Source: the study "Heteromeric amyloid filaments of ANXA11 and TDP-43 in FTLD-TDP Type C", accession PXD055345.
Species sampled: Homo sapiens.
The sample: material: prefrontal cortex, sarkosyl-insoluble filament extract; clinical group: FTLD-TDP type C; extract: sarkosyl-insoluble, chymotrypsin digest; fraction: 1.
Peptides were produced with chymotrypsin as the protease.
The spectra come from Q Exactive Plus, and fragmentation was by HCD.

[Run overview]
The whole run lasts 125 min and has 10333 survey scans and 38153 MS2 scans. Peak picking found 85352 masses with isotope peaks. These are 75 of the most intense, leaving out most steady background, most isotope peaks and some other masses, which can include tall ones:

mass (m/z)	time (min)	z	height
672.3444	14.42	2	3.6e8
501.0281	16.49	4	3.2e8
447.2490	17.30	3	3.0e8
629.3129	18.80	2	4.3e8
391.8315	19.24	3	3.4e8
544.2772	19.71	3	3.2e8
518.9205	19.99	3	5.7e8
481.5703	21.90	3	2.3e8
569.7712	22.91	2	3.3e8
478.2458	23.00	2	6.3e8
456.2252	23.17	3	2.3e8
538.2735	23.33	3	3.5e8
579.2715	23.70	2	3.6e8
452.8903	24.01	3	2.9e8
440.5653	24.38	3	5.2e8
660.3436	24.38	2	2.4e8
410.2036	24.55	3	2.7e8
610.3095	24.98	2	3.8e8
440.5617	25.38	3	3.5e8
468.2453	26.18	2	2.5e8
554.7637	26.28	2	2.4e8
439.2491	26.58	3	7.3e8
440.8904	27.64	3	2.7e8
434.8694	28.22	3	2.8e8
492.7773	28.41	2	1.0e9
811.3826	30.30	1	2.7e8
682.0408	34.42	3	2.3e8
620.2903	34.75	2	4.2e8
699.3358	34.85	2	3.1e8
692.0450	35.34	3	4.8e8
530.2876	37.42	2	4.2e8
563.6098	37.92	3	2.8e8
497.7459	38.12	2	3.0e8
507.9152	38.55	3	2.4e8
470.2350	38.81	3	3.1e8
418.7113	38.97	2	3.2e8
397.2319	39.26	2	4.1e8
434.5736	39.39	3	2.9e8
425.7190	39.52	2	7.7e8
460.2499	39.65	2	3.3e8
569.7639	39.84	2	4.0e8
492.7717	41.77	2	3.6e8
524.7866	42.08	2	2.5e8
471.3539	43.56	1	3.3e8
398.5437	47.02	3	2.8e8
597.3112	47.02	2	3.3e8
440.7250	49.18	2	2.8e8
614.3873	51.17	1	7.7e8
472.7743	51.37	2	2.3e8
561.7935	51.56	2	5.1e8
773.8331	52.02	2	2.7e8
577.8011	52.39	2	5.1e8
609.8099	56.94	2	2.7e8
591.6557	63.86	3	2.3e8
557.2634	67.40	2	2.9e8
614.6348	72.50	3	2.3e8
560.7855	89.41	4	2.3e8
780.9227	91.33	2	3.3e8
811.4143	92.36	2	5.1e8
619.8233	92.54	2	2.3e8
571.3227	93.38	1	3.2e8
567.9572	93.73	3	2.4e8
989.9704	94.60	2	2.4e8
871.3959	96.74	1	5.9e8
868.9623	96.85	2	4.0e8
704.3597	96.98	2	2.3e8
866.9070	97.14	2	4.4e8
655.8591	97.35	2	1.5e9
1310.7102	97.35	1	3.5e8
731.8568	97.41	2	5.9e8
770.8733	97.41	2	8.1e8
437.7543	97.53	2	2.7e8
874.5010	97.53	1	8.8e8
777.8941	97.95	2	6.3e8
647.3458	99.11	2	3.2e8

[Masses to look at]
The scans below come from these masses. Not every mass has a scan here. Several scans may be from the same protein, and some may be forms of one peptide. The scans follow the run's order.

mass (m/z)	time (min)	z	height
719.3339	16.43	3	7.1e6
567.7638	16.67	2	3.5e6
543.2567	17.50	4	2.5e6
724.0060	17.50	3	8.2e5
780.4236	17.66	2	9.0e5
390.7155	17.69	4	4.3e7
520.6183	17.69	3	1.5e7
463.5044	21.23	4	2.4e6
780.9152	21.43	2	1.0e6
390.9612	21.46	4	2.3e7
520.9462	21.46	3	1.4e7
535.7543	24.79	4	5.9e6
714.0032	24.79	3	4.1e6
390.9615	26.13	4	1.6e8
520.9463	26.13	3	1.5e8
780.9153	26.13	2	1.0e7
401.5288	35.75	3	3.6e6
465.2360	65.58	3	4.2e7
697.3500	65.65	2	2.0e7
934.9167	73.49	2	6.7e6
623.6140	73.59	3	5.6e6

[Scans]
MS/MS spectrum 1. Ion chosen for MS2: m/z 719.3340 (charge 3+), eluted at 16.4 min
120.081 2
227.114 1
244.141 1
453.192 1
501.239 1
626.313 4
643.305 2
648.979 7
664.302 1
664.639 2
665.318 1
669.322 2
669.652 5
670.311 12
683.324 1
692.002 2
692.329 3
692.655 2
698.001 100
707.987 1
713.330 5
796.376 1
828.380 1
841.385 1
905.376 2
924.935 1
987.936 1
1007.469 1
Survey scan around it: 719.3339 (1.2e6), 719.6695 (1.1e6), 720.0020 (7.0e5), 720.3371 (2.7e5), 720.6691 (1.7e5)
Annotated peaks: immonium F = 120.081; b2-NH3 = 227.114; b2 = 244.141; b7²⁺ = 453.192; b4 = 501.239; y12²⁺ = 626.313; precursor-CH4SO³⁺ = 698.001; precursor-H2O³⁺ = 713.330; y15-CH4SO²⁺ = 796.376; y15²⁺ = 828.380; b7 = 905.376; y10-NH3 = 1007.469
Rank 1: SRQEM(+15.99)QEVQSSRSGRGGNF
Est. probability: 0.60
Not ruled out: other, 0.40
From: Heterogeneous nuclear ribonucleoproteins A2/B1 (HNRNPA2B1, P22626), if the peptide is right

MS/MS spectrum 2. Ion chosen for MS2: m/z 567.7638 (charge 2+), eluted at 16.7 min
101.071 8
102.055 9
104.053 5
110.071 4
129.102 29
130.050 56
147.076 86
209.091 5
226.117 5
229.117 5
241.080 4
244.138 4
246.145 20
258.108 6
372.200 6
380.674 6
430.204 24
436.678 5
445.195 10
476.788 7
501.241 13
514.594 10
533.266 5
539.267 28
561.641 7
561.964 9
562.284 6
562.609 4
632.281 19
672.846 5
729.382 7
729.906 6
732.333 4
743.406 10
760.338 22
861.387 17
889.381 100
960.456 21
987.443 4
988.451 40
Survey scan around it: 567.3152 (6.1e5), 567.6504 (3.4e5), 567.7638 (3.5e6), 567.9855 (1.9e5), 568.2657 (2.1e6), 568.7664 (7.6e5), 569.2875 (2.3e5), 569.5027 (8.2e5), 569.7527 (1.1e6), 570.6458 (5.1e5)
Annotated peaks: immonium Q = 101.071; immonium E = 102.055; immonium M = 104.053; y1-NH3 = 130.050; y1 = 147.076; y2-NH3 = 229.117; b2 = 244.138; y2 = 246.145; int QE = 258.108; b3 = 372.200; b6²⁺ = 380.674; b7-NH3²⁺ = 436.678; b7²⁺ = 445.195; b4 = 501.241; b5 = 632.281; b6 = 760.338; a7 = 861.387; b7 = 889.381; a8 = 960.456; b8 = 988.451
Rank 1: SRQEMQEVQ
Est. probability: 0.99
From: Heterogeneous nuclear ribonucleoproteins A2/B1 (HNRNPA2B1, P22626)

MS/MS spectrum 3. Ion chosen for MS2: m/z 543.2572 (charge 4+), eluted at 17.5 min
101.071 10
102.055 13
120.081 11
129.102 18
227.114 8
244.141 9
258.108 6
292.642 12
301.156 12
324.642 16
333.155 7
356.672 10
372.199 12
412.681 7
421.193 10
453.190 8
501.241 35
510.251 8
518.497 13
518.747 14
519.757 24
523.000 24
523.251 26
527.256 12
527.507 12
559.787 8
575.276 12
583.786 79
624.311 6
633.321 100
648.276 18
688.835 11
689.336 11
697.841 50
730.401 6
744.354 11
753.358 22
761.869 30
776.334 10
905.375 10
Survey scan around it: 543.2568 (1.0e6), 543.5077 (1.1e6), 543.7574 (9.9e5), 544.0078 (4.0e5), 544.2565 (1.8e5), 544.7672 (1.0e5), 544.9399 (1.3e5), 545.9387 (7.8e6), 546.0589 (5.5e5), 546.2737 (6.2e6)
Annotated peaks: immonium Q = 101.071; immonium E = 102.055; immonium F = 120.081; b2-NH3 = 227.114; b2 = 244.141; int QE = 258.108; b5²⁺ = 324.642; b3 = 372.199; b7²⁺ = 453.190; b4 = 501.241; y10²⁺ = 519.757; precursor-CH4SO⁴⁺ = 527.256; precursor-CH4SO⁴⁺ M+1 = 527.507; y11-NH3²⁺ = 575.276; y11²⁺ = 583.786; y12-H2O²⁺ = 624.311; y12²⁺ = 633.321; b5 = 648.276; y13-H2O²⁺ = 688.835; y13-H2O²⁺ M+1 = 689.336; y13²⁺ = 697.841; y14-NH3²⁺ = 753.358; y14²⁺ = 761.869; b6 = 776.334; b7 = 905.375
Rank 1: SRQEM(+15.99)QEVQSSRSGR(+14.02)GGNF
Est. probability: 0.20
Not ruled out: SRQEM(+15.99)QEVQSSR(+14.02)SGRGGNF, 0.20; other, 0.60
The site of the modification is ambiguous.
From: Heterogeneous nuclear ribonucleoproteins A2/B1 (HNRNPA2B1, P22626), if the peptide is right

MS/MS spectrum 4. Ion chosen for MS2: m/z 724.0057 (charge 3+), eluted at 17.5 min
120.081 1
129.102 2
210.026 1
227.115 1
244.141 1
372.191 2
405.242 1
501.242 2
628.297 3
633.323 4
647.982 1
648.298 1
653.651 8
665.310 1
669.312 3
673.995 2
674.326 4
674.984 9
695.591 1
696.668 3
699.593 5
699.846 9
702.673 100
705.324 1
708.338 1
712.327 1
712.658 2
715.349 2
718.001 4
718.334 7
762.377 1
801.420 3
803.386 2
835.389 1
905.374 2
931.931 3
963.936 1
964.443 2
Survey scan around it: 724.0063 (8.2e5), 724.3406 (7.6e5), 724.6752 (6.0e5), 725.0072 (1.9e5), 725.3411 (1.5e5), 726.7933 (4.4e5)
Annotated peaks: immonium F = 120.081; b2-NH3 = 227.115; b2 = 244.141; b4 = 501.242; y12²⁺ = 633.323; precursor-CH4SO³⁺ = 702.673; y7 = 708.338; precursor-H2O³⁺ = 718.001; precursor-NH3³⁺ = 718.334; y15-CH4SO²⁺ = 803.386; y15²⁺ = 835.389; b7 = 905.374; y17²⁺ = 963.936; y17²⁺ M+1 = 964.443
Rank 1: SRQEM(+15.99)QEVQSSRSGR(+14.02)GGNF
Est. probability: 0.30
Not ruled out: other, 0.70
From: Heterogeneous nuclear ribonucleoproteins A2/B1 (HNRNPA2B1, P22626), if the peptide is right

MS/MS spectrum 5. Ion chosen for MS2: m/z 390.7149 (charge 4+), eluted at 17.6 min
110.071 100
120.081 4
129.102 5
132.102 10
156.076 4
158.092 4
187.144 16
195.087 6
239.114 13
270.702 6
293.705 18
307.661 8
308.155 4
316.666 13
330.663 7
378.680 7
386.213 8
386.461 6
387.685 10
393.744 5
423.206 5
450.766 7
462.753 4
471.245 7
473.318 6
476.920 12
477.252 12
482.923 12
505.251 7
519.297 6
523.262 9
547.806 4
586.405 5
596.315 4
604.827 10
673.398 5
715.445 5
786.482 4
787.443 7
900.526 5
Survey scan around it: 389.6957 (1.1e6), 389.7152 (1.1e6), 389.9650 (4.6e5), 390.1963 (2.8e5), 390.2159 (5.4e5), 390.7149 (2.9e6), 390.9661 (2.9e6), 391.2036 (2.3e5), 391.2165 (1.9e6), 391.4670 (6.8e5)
Annotated peaks: immonium H = 110.071; y1 = 132.102; int GH = 195.087; b2 = 239.114; y5²⁺ = 293.705; b6²⁺ = 330.663; b7-H2O²⁺ = 378.680; precursor-H2O⁴⁺ = 386.213; precursor-NH3⁴⁺ = 386.461; b7²⁺ = 387.685; y7²⁺ = 393.744; b8²⁺ = 423.206; y8²⁺ = 450.766; b13³⁺ = 476.920; b13³⁺ M+1 = 477.252; b5-H2O = 505.251; y9²⁺ = 519.297; b5 = 523.262; y10²⁺ = 547.806; y5 = 586.405; y11-NH3²⁺ = 596.315; y11²⁺ = 604.827; y6 = 715.445; y7 = 786.482; y8 = 900.526
Rank 1: HTINGHNAEVRKAL
Est. probability: 0.99
From: Heterogeneous nuclear ribonucleoproteins A2/B1 (HNRNPA2B1, P22626)

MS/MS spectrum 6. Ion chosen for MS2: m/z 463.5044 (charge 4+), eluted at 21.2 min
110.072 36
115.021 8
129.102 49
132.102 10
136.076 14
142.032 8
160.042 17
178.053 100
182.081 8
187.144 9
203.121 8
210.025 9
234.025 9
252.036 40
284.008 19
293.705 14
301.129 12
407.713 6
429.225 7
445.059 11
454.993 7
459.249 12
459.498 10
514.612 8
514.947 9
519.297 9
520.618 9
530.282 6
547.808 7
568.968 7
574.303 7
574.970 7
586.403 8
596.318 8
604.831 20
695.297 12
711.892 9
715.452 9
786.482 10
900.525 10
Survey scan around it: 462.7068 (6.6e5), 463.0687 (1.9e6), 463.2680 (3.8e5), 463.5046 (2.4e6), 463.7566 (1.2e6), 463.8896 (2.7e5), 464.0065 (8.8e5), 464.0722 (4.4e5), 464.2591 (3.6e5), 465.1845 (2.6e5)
Relative to scan 5, the neutral mass is about 291.16 Da heavier. The peaks in common include scan 5's y5, y5²⁺, y6, y7, y8, y9²⁺, y10²⁺ and y11²⁺.
Annotated peaks: immonium H = 110.072; y1 = 132.102; immonium Y = 136.076; y5²⁺ = 293.705; b7²⁺ = 407.713; b3 = 429.225; precursor-NH3⁴⁺ = 459.249; precursor-NH3⁴⁺ M+1 = 459.498; y9²⁺ = 519.297; y14³⁺ = 520.618; y10²⁺ = 547.808; y15³⁺ = 574.970; y5 = 586.403; y11-NH3²⁺ = 596.318; y11²⁺ = 604.831; y13²⁺ = 711.892; y6 = 715.452; y7 = 786.482; y8 = 900.525
Rank 1: KYHTINGHNAEVRKAL
Est. probability: 0.99
From: Heterogeneous nuclear ribonucleoproteins A2/B1 (HNRNPA2B1, P22626)

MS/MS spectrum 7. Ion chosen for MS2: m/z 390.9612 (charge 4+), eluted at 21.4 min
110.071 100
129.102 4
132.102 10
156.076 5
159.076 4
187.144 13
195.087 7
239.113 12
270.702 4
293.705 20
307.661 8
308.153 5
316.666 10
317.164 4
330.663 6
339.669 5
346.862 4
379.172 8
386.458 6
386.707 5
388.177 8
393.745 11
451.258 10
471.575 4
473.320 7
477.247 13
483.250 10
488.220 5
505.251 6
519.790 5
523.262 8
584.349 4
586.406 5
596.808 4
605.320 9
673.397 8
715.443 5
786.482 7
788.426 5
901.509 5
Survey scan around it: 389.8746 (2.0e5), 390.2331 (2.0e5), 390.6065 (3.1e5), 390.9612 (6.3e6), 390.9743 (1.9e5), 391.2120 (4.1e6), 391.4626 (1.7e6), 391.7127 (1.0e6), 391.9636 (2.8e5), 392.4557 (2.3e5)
Relative to scan 5, the neutral mass is about 0.99 Da heavier. Shared peaks include scan 5's b5, b6²⁺, y1, y5, y5²⁺, y6, y7 and y7²⁺. Moved by the same mass, divided by the ion's charge: scan 5's b7²⁺ to 388.177, b13³⁺ to 477.247, y8 to 901.509, y8²⁺ to 451.258, y9²⁺ to 519.790.
Annotated peaks: immonium H = 110.071; y1 = 132.102; int GH = 195.087; b2 = 239.113; y5²⁺ = 293.705; b6²⁺ = 330.663; y9³⁺ = 346.862; b7-H2O²⁺ = 379.172; precursor-H2O⁴⁺ = 386.458; precursor-NH3⁴⁺ = 386.707; b7²⁺ = 388.177; y7²⁺ = 393.745; y8²⁺ = 451.258; b13³⁺ = 477.247; b9²⁺ = 488.220; b5-H2O = 505.251; y9²⁺ = 519.790; b5 = 523.262; y5 = 586.406; y11-NH3²⁺ = 596.808; y11²⁺ = 605.320; y6 = 715.443; y7 = 786.482; y8 = 901.509
Rank 1: HTINGHN(+0.98)AEVRKAL
Est. probability: 0.99
From: Heterogeneous nuclear ribonucleoproteins A2/B1 (HNRNPA2B1, P22626)

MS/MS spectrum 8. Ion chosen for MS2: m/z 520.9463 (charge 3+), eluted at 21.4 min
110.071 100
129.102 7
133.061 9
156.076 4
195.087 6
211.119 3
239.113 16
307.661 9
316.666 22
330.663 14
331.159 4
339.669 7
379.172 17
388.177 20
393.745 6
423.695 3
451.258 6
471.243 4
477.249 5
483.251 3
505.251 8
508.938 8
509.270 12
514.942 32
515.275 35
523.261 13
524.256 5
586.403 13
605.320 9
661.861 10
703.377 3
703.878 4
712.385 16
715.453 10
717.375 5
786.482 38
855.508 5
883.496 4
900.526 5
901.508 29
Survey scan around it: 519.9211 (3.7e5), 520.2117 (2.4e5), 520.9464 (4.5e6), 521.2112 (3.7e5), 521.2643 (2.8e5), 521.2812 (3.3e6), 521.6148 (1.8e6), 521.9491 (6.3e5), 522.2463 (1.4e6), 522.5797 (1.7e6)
Same neutral mass as scan 7, in a different charge state and at about the same time. Shared peaks include scan 7's b6²⁺, b7²⁺, y5, y7, y7²⁺, y8, y8²⁺ and y11²⁺.
Annotated peaks: immonium H = 110.071; int GH = 195.087; a2 = 211.119; b2 = 239.113; b6²⁺ = 330.663; b7-H2O²⁺ = 379.172; b7²⁺ = 388.177; y7²⁺ = 393.745; b8²⁺ = 423.695; y8²⁺ = 451.258; b5-H2O = 505.251; precursor-H2O³⁺ = 514.942; precursor-NH3³⁺ = 515.275; b5 = 523.261; y5 = 586.403; y11²⁺ = 605.320; y12²⁺ = 661.861; y13-H2O²⁺ = 703.377; y13-NH3²⁺ = 703.878; y13²⁺ = 712.385; y7 = 786.482; y8-H2O = 883.496; y8 = 901.508
Rank 1: HTINGHN(+0.98)AEVRKAL
Est. probability: 0.99
From: Heterogeneous nuclear ribonucleoproteins A2/B1 (HNRNPA2B1, P22626)

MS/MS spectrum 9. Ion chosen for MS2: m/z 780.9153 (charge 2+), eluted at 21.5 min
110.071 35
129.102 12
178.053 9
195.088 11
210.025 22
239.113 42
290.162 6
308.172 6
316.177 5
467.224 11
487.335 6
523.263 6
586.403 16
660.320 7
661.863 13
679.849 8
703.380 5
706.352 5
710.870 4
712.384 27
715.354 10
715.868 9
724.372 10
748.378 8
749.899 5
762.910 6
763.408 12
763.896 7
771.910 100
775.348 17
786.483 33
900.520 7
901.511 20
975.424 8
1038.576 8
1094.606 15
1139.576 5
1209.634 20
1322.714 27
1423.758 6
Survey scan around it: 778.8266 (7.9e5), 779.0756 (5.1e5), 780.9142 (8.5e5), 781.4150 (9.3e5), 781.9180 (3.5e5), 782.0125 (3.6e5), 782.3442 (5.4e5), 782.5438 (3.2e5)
The same neutral mass as scan 7, at another charge and at about the same time. Shared peaks include scan 7's b2, b5, y5, y7 and y8.
Annotated peaks: immonium H = 110.071; int GH = 195.088; b2 = 239.113; y4 = 487.335; b5 = 523.263; y5 = 586.403; b6 = 660.320; y12²⁺ = 661.863; b12²⁺ = 679.849; y13-H2O²⁺ = 703.380; y13²⁺ = 712.384; precursor-H2O²⁺ = 771.910; b7 = 775.348; y7 = 786.483; y8 = 901.511; b9 = 975.424; y9 = 1038.576; y11 = 1209.634; y12 = 1322.714; y13 = 1423.758
Rank 1: HTINGHN(+0.98)AEVRKAL
Est. probability: 0.80
Not ruled out: HTIN(+0.98)GHNAEVRKAL, 0.15
The site of the modification is ambiguous.
From: Heterogeneous nuclear ribonucleoproteins A2/B1 (HNRNPA2B1, P22626)

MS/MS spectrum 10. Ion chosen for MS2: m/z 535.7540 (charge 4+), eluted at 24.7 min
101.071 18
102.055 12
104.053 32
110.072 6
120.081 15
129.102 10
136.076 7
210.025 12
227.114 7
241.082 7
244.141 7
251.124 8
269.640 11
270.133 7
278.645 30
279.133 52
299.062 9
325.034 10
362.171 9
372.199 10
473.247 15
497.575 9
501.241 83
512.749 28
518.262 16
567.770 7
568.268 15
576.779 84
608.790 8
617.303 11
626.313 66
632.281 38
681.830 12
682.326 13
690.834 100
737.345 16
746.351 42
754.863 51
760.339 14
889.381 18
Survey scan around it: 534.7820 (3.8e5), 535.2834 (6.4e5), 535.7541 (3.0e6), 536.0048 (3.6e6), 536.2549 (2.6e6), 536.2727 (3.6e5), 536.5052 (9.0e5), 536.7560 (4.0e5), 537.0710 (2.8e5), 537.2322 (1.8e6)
Against scan 2, this peptide measures about 1005.47 Da heavier. The peaks in common include that scan's b2, b3, b4, b5, b6 and b7.
Annotated peaks: immonium Q = 101.071; immonium E = 102.055; immonium M = 104.053; immonium F = 120.081; b2-NH3 = 227.114; b2 = 244.141; b4²⁺ = 251.124; b3 = 372.199; a4 = 473.247; b4 = 501.241; y10²⁺ = 512.749; y11-H2O²⁺ = 567.770; y11-NH3²⁺ = 568.268; y11²⁺ = 576.779; y12-H2O²⁺ = 617.303; y12²⁺ = 626.313; b5 = 632.281; y13-H2O²⁺ = 681.830; y13-NH3²⁺ = 682.326; y13²⁺ = 690.834; y14-NH3²⁺ = 746.351; y14²⁺ = 754.863; b6 = 760.339; b7 = 889.381
Rank 1: SRQEMQEVQSSRSGRGGNF
Est. probability: 0.90
From: Heterogeneous nuclear ribonucleoproteins A2/B1 (HNRNPA2B1, P22626)

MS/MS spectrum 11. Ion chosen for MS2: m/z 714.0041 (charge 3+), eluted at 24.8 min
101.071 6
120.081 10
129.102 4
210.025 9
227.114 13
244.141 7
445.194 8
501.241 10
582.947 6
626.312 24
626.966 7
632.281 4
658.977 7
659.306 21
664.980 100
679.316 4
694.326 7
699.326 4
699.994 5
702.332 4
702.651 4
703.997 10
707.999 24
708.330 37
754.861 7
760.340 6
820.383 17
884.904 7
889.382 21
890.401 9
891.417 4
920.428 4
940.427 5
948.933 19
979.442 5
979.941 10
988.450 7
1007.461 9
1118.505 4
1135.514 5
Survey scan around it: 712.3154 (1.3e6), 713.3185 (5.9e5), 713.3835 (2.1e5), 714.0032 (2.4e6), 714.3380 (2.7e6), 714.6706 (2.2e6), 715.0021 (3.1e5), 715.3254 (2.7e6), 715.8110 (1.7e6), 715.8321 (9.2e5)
The same neutral mass as scan 10, at another charge and at about the same time. Recurring here: scan 10's b2, b4, b5, b6, b7, y12²⁺ and y14²⁺.
Annotated peaks: immonium Q = 101.071; immonium F = 120.081; b2-NH3 = 227.114; b2 = 244.141; b7²⁺ = 445.194; b4 = 501.241; y12²⁺ = 626.312; b5 = 632.281; y7 = 694.326; precursor-H2O³⁺ = 707.999; precursor-NH3³⁺ = 708.330; y14²⁺ = 754.861; b6 = 760.340; y15²⁺ = 820.383; y16²⁺ = 884.904; b7 = 889.382; y9-NH3 = 920.428; y17-NH3²⁺ = 940.427; y17²⁺ = 948.933; b18-NH3²⁺ = 979.442; b18-NH3²⁺ M+1 = 979.941; b8 = 988.450; y10-NH3 = 1007.461; y11-NH3 = 1135.514
Rank 1: SRQEMQEVQSSRSGRGGNF
Est. probability: 0.90
From: Heterogeneous nuclear ribonucleoproteins A2/B1 (HNRNPA2B1, P22626)

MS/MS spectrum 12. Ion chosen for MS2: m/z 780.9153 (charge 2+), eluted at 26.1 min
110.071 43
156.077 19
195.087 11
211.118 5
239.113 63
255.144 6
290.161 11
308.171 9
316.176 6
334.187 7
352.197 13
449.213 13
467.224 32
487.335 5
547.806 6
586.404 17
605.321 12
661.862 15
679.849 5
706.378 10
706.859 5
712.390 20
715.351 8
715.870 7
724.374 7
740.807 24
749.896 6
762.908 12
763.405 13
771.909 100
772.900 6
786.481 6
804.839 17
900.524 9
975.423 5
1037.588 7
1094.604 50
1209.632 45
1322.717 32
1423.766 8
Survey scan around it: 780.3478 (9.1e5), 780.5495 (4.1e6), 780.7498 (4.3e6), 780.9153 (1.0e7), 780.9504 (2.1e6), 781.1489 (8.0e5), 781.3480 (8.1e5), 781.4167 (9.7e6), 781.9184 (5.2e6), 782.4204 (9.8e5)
The same neutral mass as scan 7, in a different charge state, but 5 min later. A modification may sit on another residue here, which would move the fragments between the two sites. The peaks in common include that scan's b2, y5, y7 and y11²⁺.
Annotated peaks: immonium H = 110.071; int GH = 195.087; a2 = 211.118; b2 = 239.113; b3-H2O = 334.187; b3 = 352.197; b4-H2O = 449.213; b4 = 467.224; y4 = 487.335; y10²⁺ = 547.806; y5 = 586.404; y11²⁺ = 605.321; y12²⁺ = 661.862; b12²⁺ = 679.849; b13-NH3²⁺ = 706.859; y13²⁺ = 712.390; precursor-H2O²⁺ = 771.909; y7 = 786.481; y8 = 900.524; b9 = 975.423; y9 = 1037.588; y10 = 1094.604; y11 = 1209.632; y12 = 1322.717; y13 = 1423.766
Rank 1: HTIN(+0.98)GHNAEVRKAL
Est. probability: 0.99
From: Heterogeneous nuclear ribonucleoproteins A2/B1 (HNRNPA2B1, P22626)

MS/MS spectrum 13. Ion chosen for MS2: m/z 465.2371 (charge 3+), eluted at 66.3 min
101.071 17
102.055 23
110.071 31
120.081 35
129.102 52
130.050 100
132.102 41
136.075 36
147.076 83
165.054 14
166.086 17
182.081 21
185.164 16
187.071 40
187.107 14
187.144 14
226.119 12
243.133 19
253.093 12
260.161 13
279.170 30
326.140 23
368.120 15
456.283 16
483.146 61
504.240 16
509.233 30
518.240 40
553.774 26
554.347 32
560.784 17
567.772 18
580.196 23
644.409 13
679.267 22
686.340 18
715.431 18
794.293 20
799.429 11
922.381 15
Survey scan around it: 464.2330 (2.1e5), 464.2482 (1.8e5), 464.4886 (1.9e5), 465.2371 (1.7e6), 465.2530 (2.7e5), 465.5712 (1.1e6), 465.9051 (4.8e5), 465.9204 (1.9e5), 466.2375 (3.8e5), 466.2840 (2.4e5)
Annotated peaks: immonium Q = 101.071; immonium H = 110.071; y1-NH3 = 130.050; y1 = 147.076; y2-NH3 = 243.133; int DH = 253.093; y2 = 260.161; b3 = 368.120; y8²⁺ = 456.283; b4 = 483.146; b9-H2O²⁺ = 509.233; b9²⁺ = 518.240; b10²⁺ = 567.772; b5 = 580.196; b6 = 679.267; y6 = 715.431; b7 = 794.293; b8 = 922.381
Rank 1: DDHDPVDKIVLQ
Est. probability: 0.99
From: Heterogeneous nuclear ribonucleoproteins A2/B1 (HNRNPA2B1, P22626)

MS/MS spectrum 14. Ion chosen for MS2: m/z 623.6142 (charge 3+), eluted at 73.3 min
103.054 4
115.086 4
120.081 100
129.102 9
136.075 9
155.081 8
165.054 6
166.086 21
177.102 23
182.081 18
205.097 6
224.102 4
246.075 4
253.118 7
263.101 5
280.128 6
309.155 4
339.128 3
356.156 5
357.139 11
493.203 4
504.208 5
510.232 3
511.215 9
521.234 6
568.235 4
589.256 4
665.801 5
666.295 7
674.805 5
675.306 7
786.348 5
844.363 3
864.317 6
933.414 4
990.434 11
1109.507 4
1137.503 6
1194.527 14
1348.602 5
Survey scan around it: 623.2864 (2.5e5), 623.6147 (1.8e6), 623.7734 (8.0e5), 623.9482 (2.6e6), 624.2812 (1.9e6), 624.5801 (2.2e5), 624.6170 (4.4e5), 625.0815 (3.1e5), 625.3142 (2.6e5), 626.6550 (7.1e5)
Annotated peaks: immonium F = 120.081; int GP = 155.081; y1 = 166.086; a2 = 177.102; b2 = 205.097; y2-NH3 = 263.101; y2 = 280.128; int GPGP = 309.155; int PGSN = 356.156; y5-NH3 = 504.208; int PGPGSN = 510.232; y5 = 521.234; b13-NH3²⁺ = 589.256; b15-H2O²⁺ = 665.801; b15-NH3²⁺ = 666.295; b15²⁺ = 674.805; y7 = 675.306; b18-H2O²⁺ = 786.348; b11 = 990.434; a12 = 1109.507; b12 = 1137.503; b13 = 1194.527; b15 = 1348.602
Rank 1: GFGDSR(+28.03)GGGGNFGPGPGSNF
Est. probability: 0.35
Not ruled out: other, 0.65
From: Heterogeneous nuclear ribonucleoproteins A2/B1 (HNRNPA2B1, P22626), if the peptide is right

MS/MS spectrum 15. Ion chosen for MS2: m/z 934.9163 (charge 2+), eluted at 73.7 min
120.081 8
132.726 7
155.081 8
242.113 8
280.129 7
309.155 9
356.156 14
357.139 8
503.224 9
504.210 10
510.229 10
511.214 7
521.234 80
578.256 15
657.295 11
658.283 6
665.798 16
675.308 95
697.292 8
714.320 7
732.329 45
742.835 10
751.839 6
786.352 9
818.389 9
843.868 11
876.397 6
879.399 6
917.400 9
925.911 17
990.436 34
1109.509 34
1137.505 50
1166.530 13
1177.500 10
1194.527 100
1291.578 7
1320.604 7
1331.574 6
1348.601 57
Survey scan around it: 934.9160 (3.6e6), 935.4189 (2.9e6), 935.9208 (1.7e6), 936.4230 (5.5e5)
Annotated peaks: immonium F = 120.081; int GP = 155.081; int PGS = 242.113; y2 = 280.129; int GPGP = 309.155; int PGSN = 356.156; y5-H2O = 503.224; y5-NH3 = 504.210; int PGPGSN = 510.229; y5 = 521.234; y6 = 578.256; y7-H2O = 657.295; y7-NH3 = 658.283; b15-H2O²⁺ = 665.798; y7 = 675.308; y8-H2O = 714.320; y8 = 732.329; b17-H2O²⁺ = 742.835; b17²⁺ = 751.839; b18-H2O²⁺ = 786.352; b19-NH3²⁺ = 843.868; b10 = 876.397; y9 = 879.399; precursor-H2O²⁺ = 925.911; b11 = 990.436; a12 = 1109.509; b12 = 1137.505; a13 = 1166.530; b13-NH3 = 1177.500; b13 = 1194.527; b14 = 1291.578; a15 = 1320.604; b15-NH3 = 1331.574; b15 = 1348.601
Rank 1: GFGDSR(+28.03)GGGGNFGPGPGSNF
Est. probability: 0.35
Not ruled out: other, 0.65
From: Heterogeneous nuclear ribonucleoproteins A2/B1 (HNRNPA2B1, P22626), if the peptide is right

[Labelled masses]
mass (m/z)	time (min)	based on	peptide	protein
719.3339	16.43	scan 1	SRQEM(+15.99)QEVQSSRSGRGGNF (uncertain)	HNRNPA2B1, if the peptide is right
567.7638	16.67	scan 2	SRQEMQEVQ	HNRNPA2B1
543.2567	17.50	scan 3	SRQEM(+15.99)QEVQSSRSGR(+14.02)GGNF (only a guess)	HNRNPA2B1, if the peptide is right
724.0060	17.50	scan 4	SRQEM(+15.99)QEVQSSRSGR(+14.02)GGNF (only a guess)	HNRNPA2B1, if the peptide is right
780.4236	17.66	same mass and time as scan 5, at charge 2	HTINGHNAEVRKAL	HNRNPA2B1
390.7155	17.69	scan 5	HTINGHNAEVRKAL	HNRNPA2B1
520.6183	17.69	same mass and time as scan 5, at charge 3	HTINGHNAEVRKAL	HNRNPA2B1
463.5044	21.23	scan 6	KYHTINGHNAEVRKAL	HNRNPA2B1
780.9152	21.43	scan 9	HTINGHN(+0.98)AEVRKAL (site uncertain)	HNRNPA2B1
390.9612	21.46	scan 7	HTINGHN(+0.98)AEVRKAL	HNRNPA2B1
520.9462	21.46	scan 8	HTINGHN(+0.98)AEVRKAL	HNRNPA2B1
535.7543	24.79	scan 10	SRQEMQEVQSSRSGRGGNF	HNRNPA2B1
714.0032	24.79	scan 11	SRQEMQEVQSSRSGRGGNF	HNRNPA2B1
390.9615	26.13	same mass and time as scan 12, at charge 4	HTIN(+0.98)GHNAEVRKAL	HNRNPA2B1
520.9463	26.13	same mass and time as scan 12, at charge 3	HTIN(+0.98)GHNAEVRKAL	HNRNPA2B1
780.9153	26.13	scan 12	HTIN(+0.98)GHNAEVRKAL	HNRNPA2B1
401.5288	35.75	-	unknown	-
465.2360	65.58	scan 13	DDHDPVDKIVLQ	HNRNPA2B1
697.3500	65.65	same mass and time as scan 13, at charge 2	DDHDPVDKIVLQ	HNRNPA2B1
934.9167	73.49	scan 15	GFGDSR(+28.03)GGGGNFGPGPGSNF (only a guess)	HNRNPA2B1, if the peptide is right
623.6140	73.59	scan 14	GFGDSR(+28.03)GGGGNFGPGPGSNF (only a guess)	HNRNPA2B1, if the peptide is right

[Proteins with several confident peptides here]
- Scans 2, 5, 6, 7, 8, 9, 10, 11, 12 and 13: 5 peptides of Heterogeneous nuclear ribonucleoproteins A2/B1 (HNRNPA2B1, P22626). These scans cover residues 161-207 of its 353 residues. Scans 1, 3, 4, 14 and 15 may belong here too.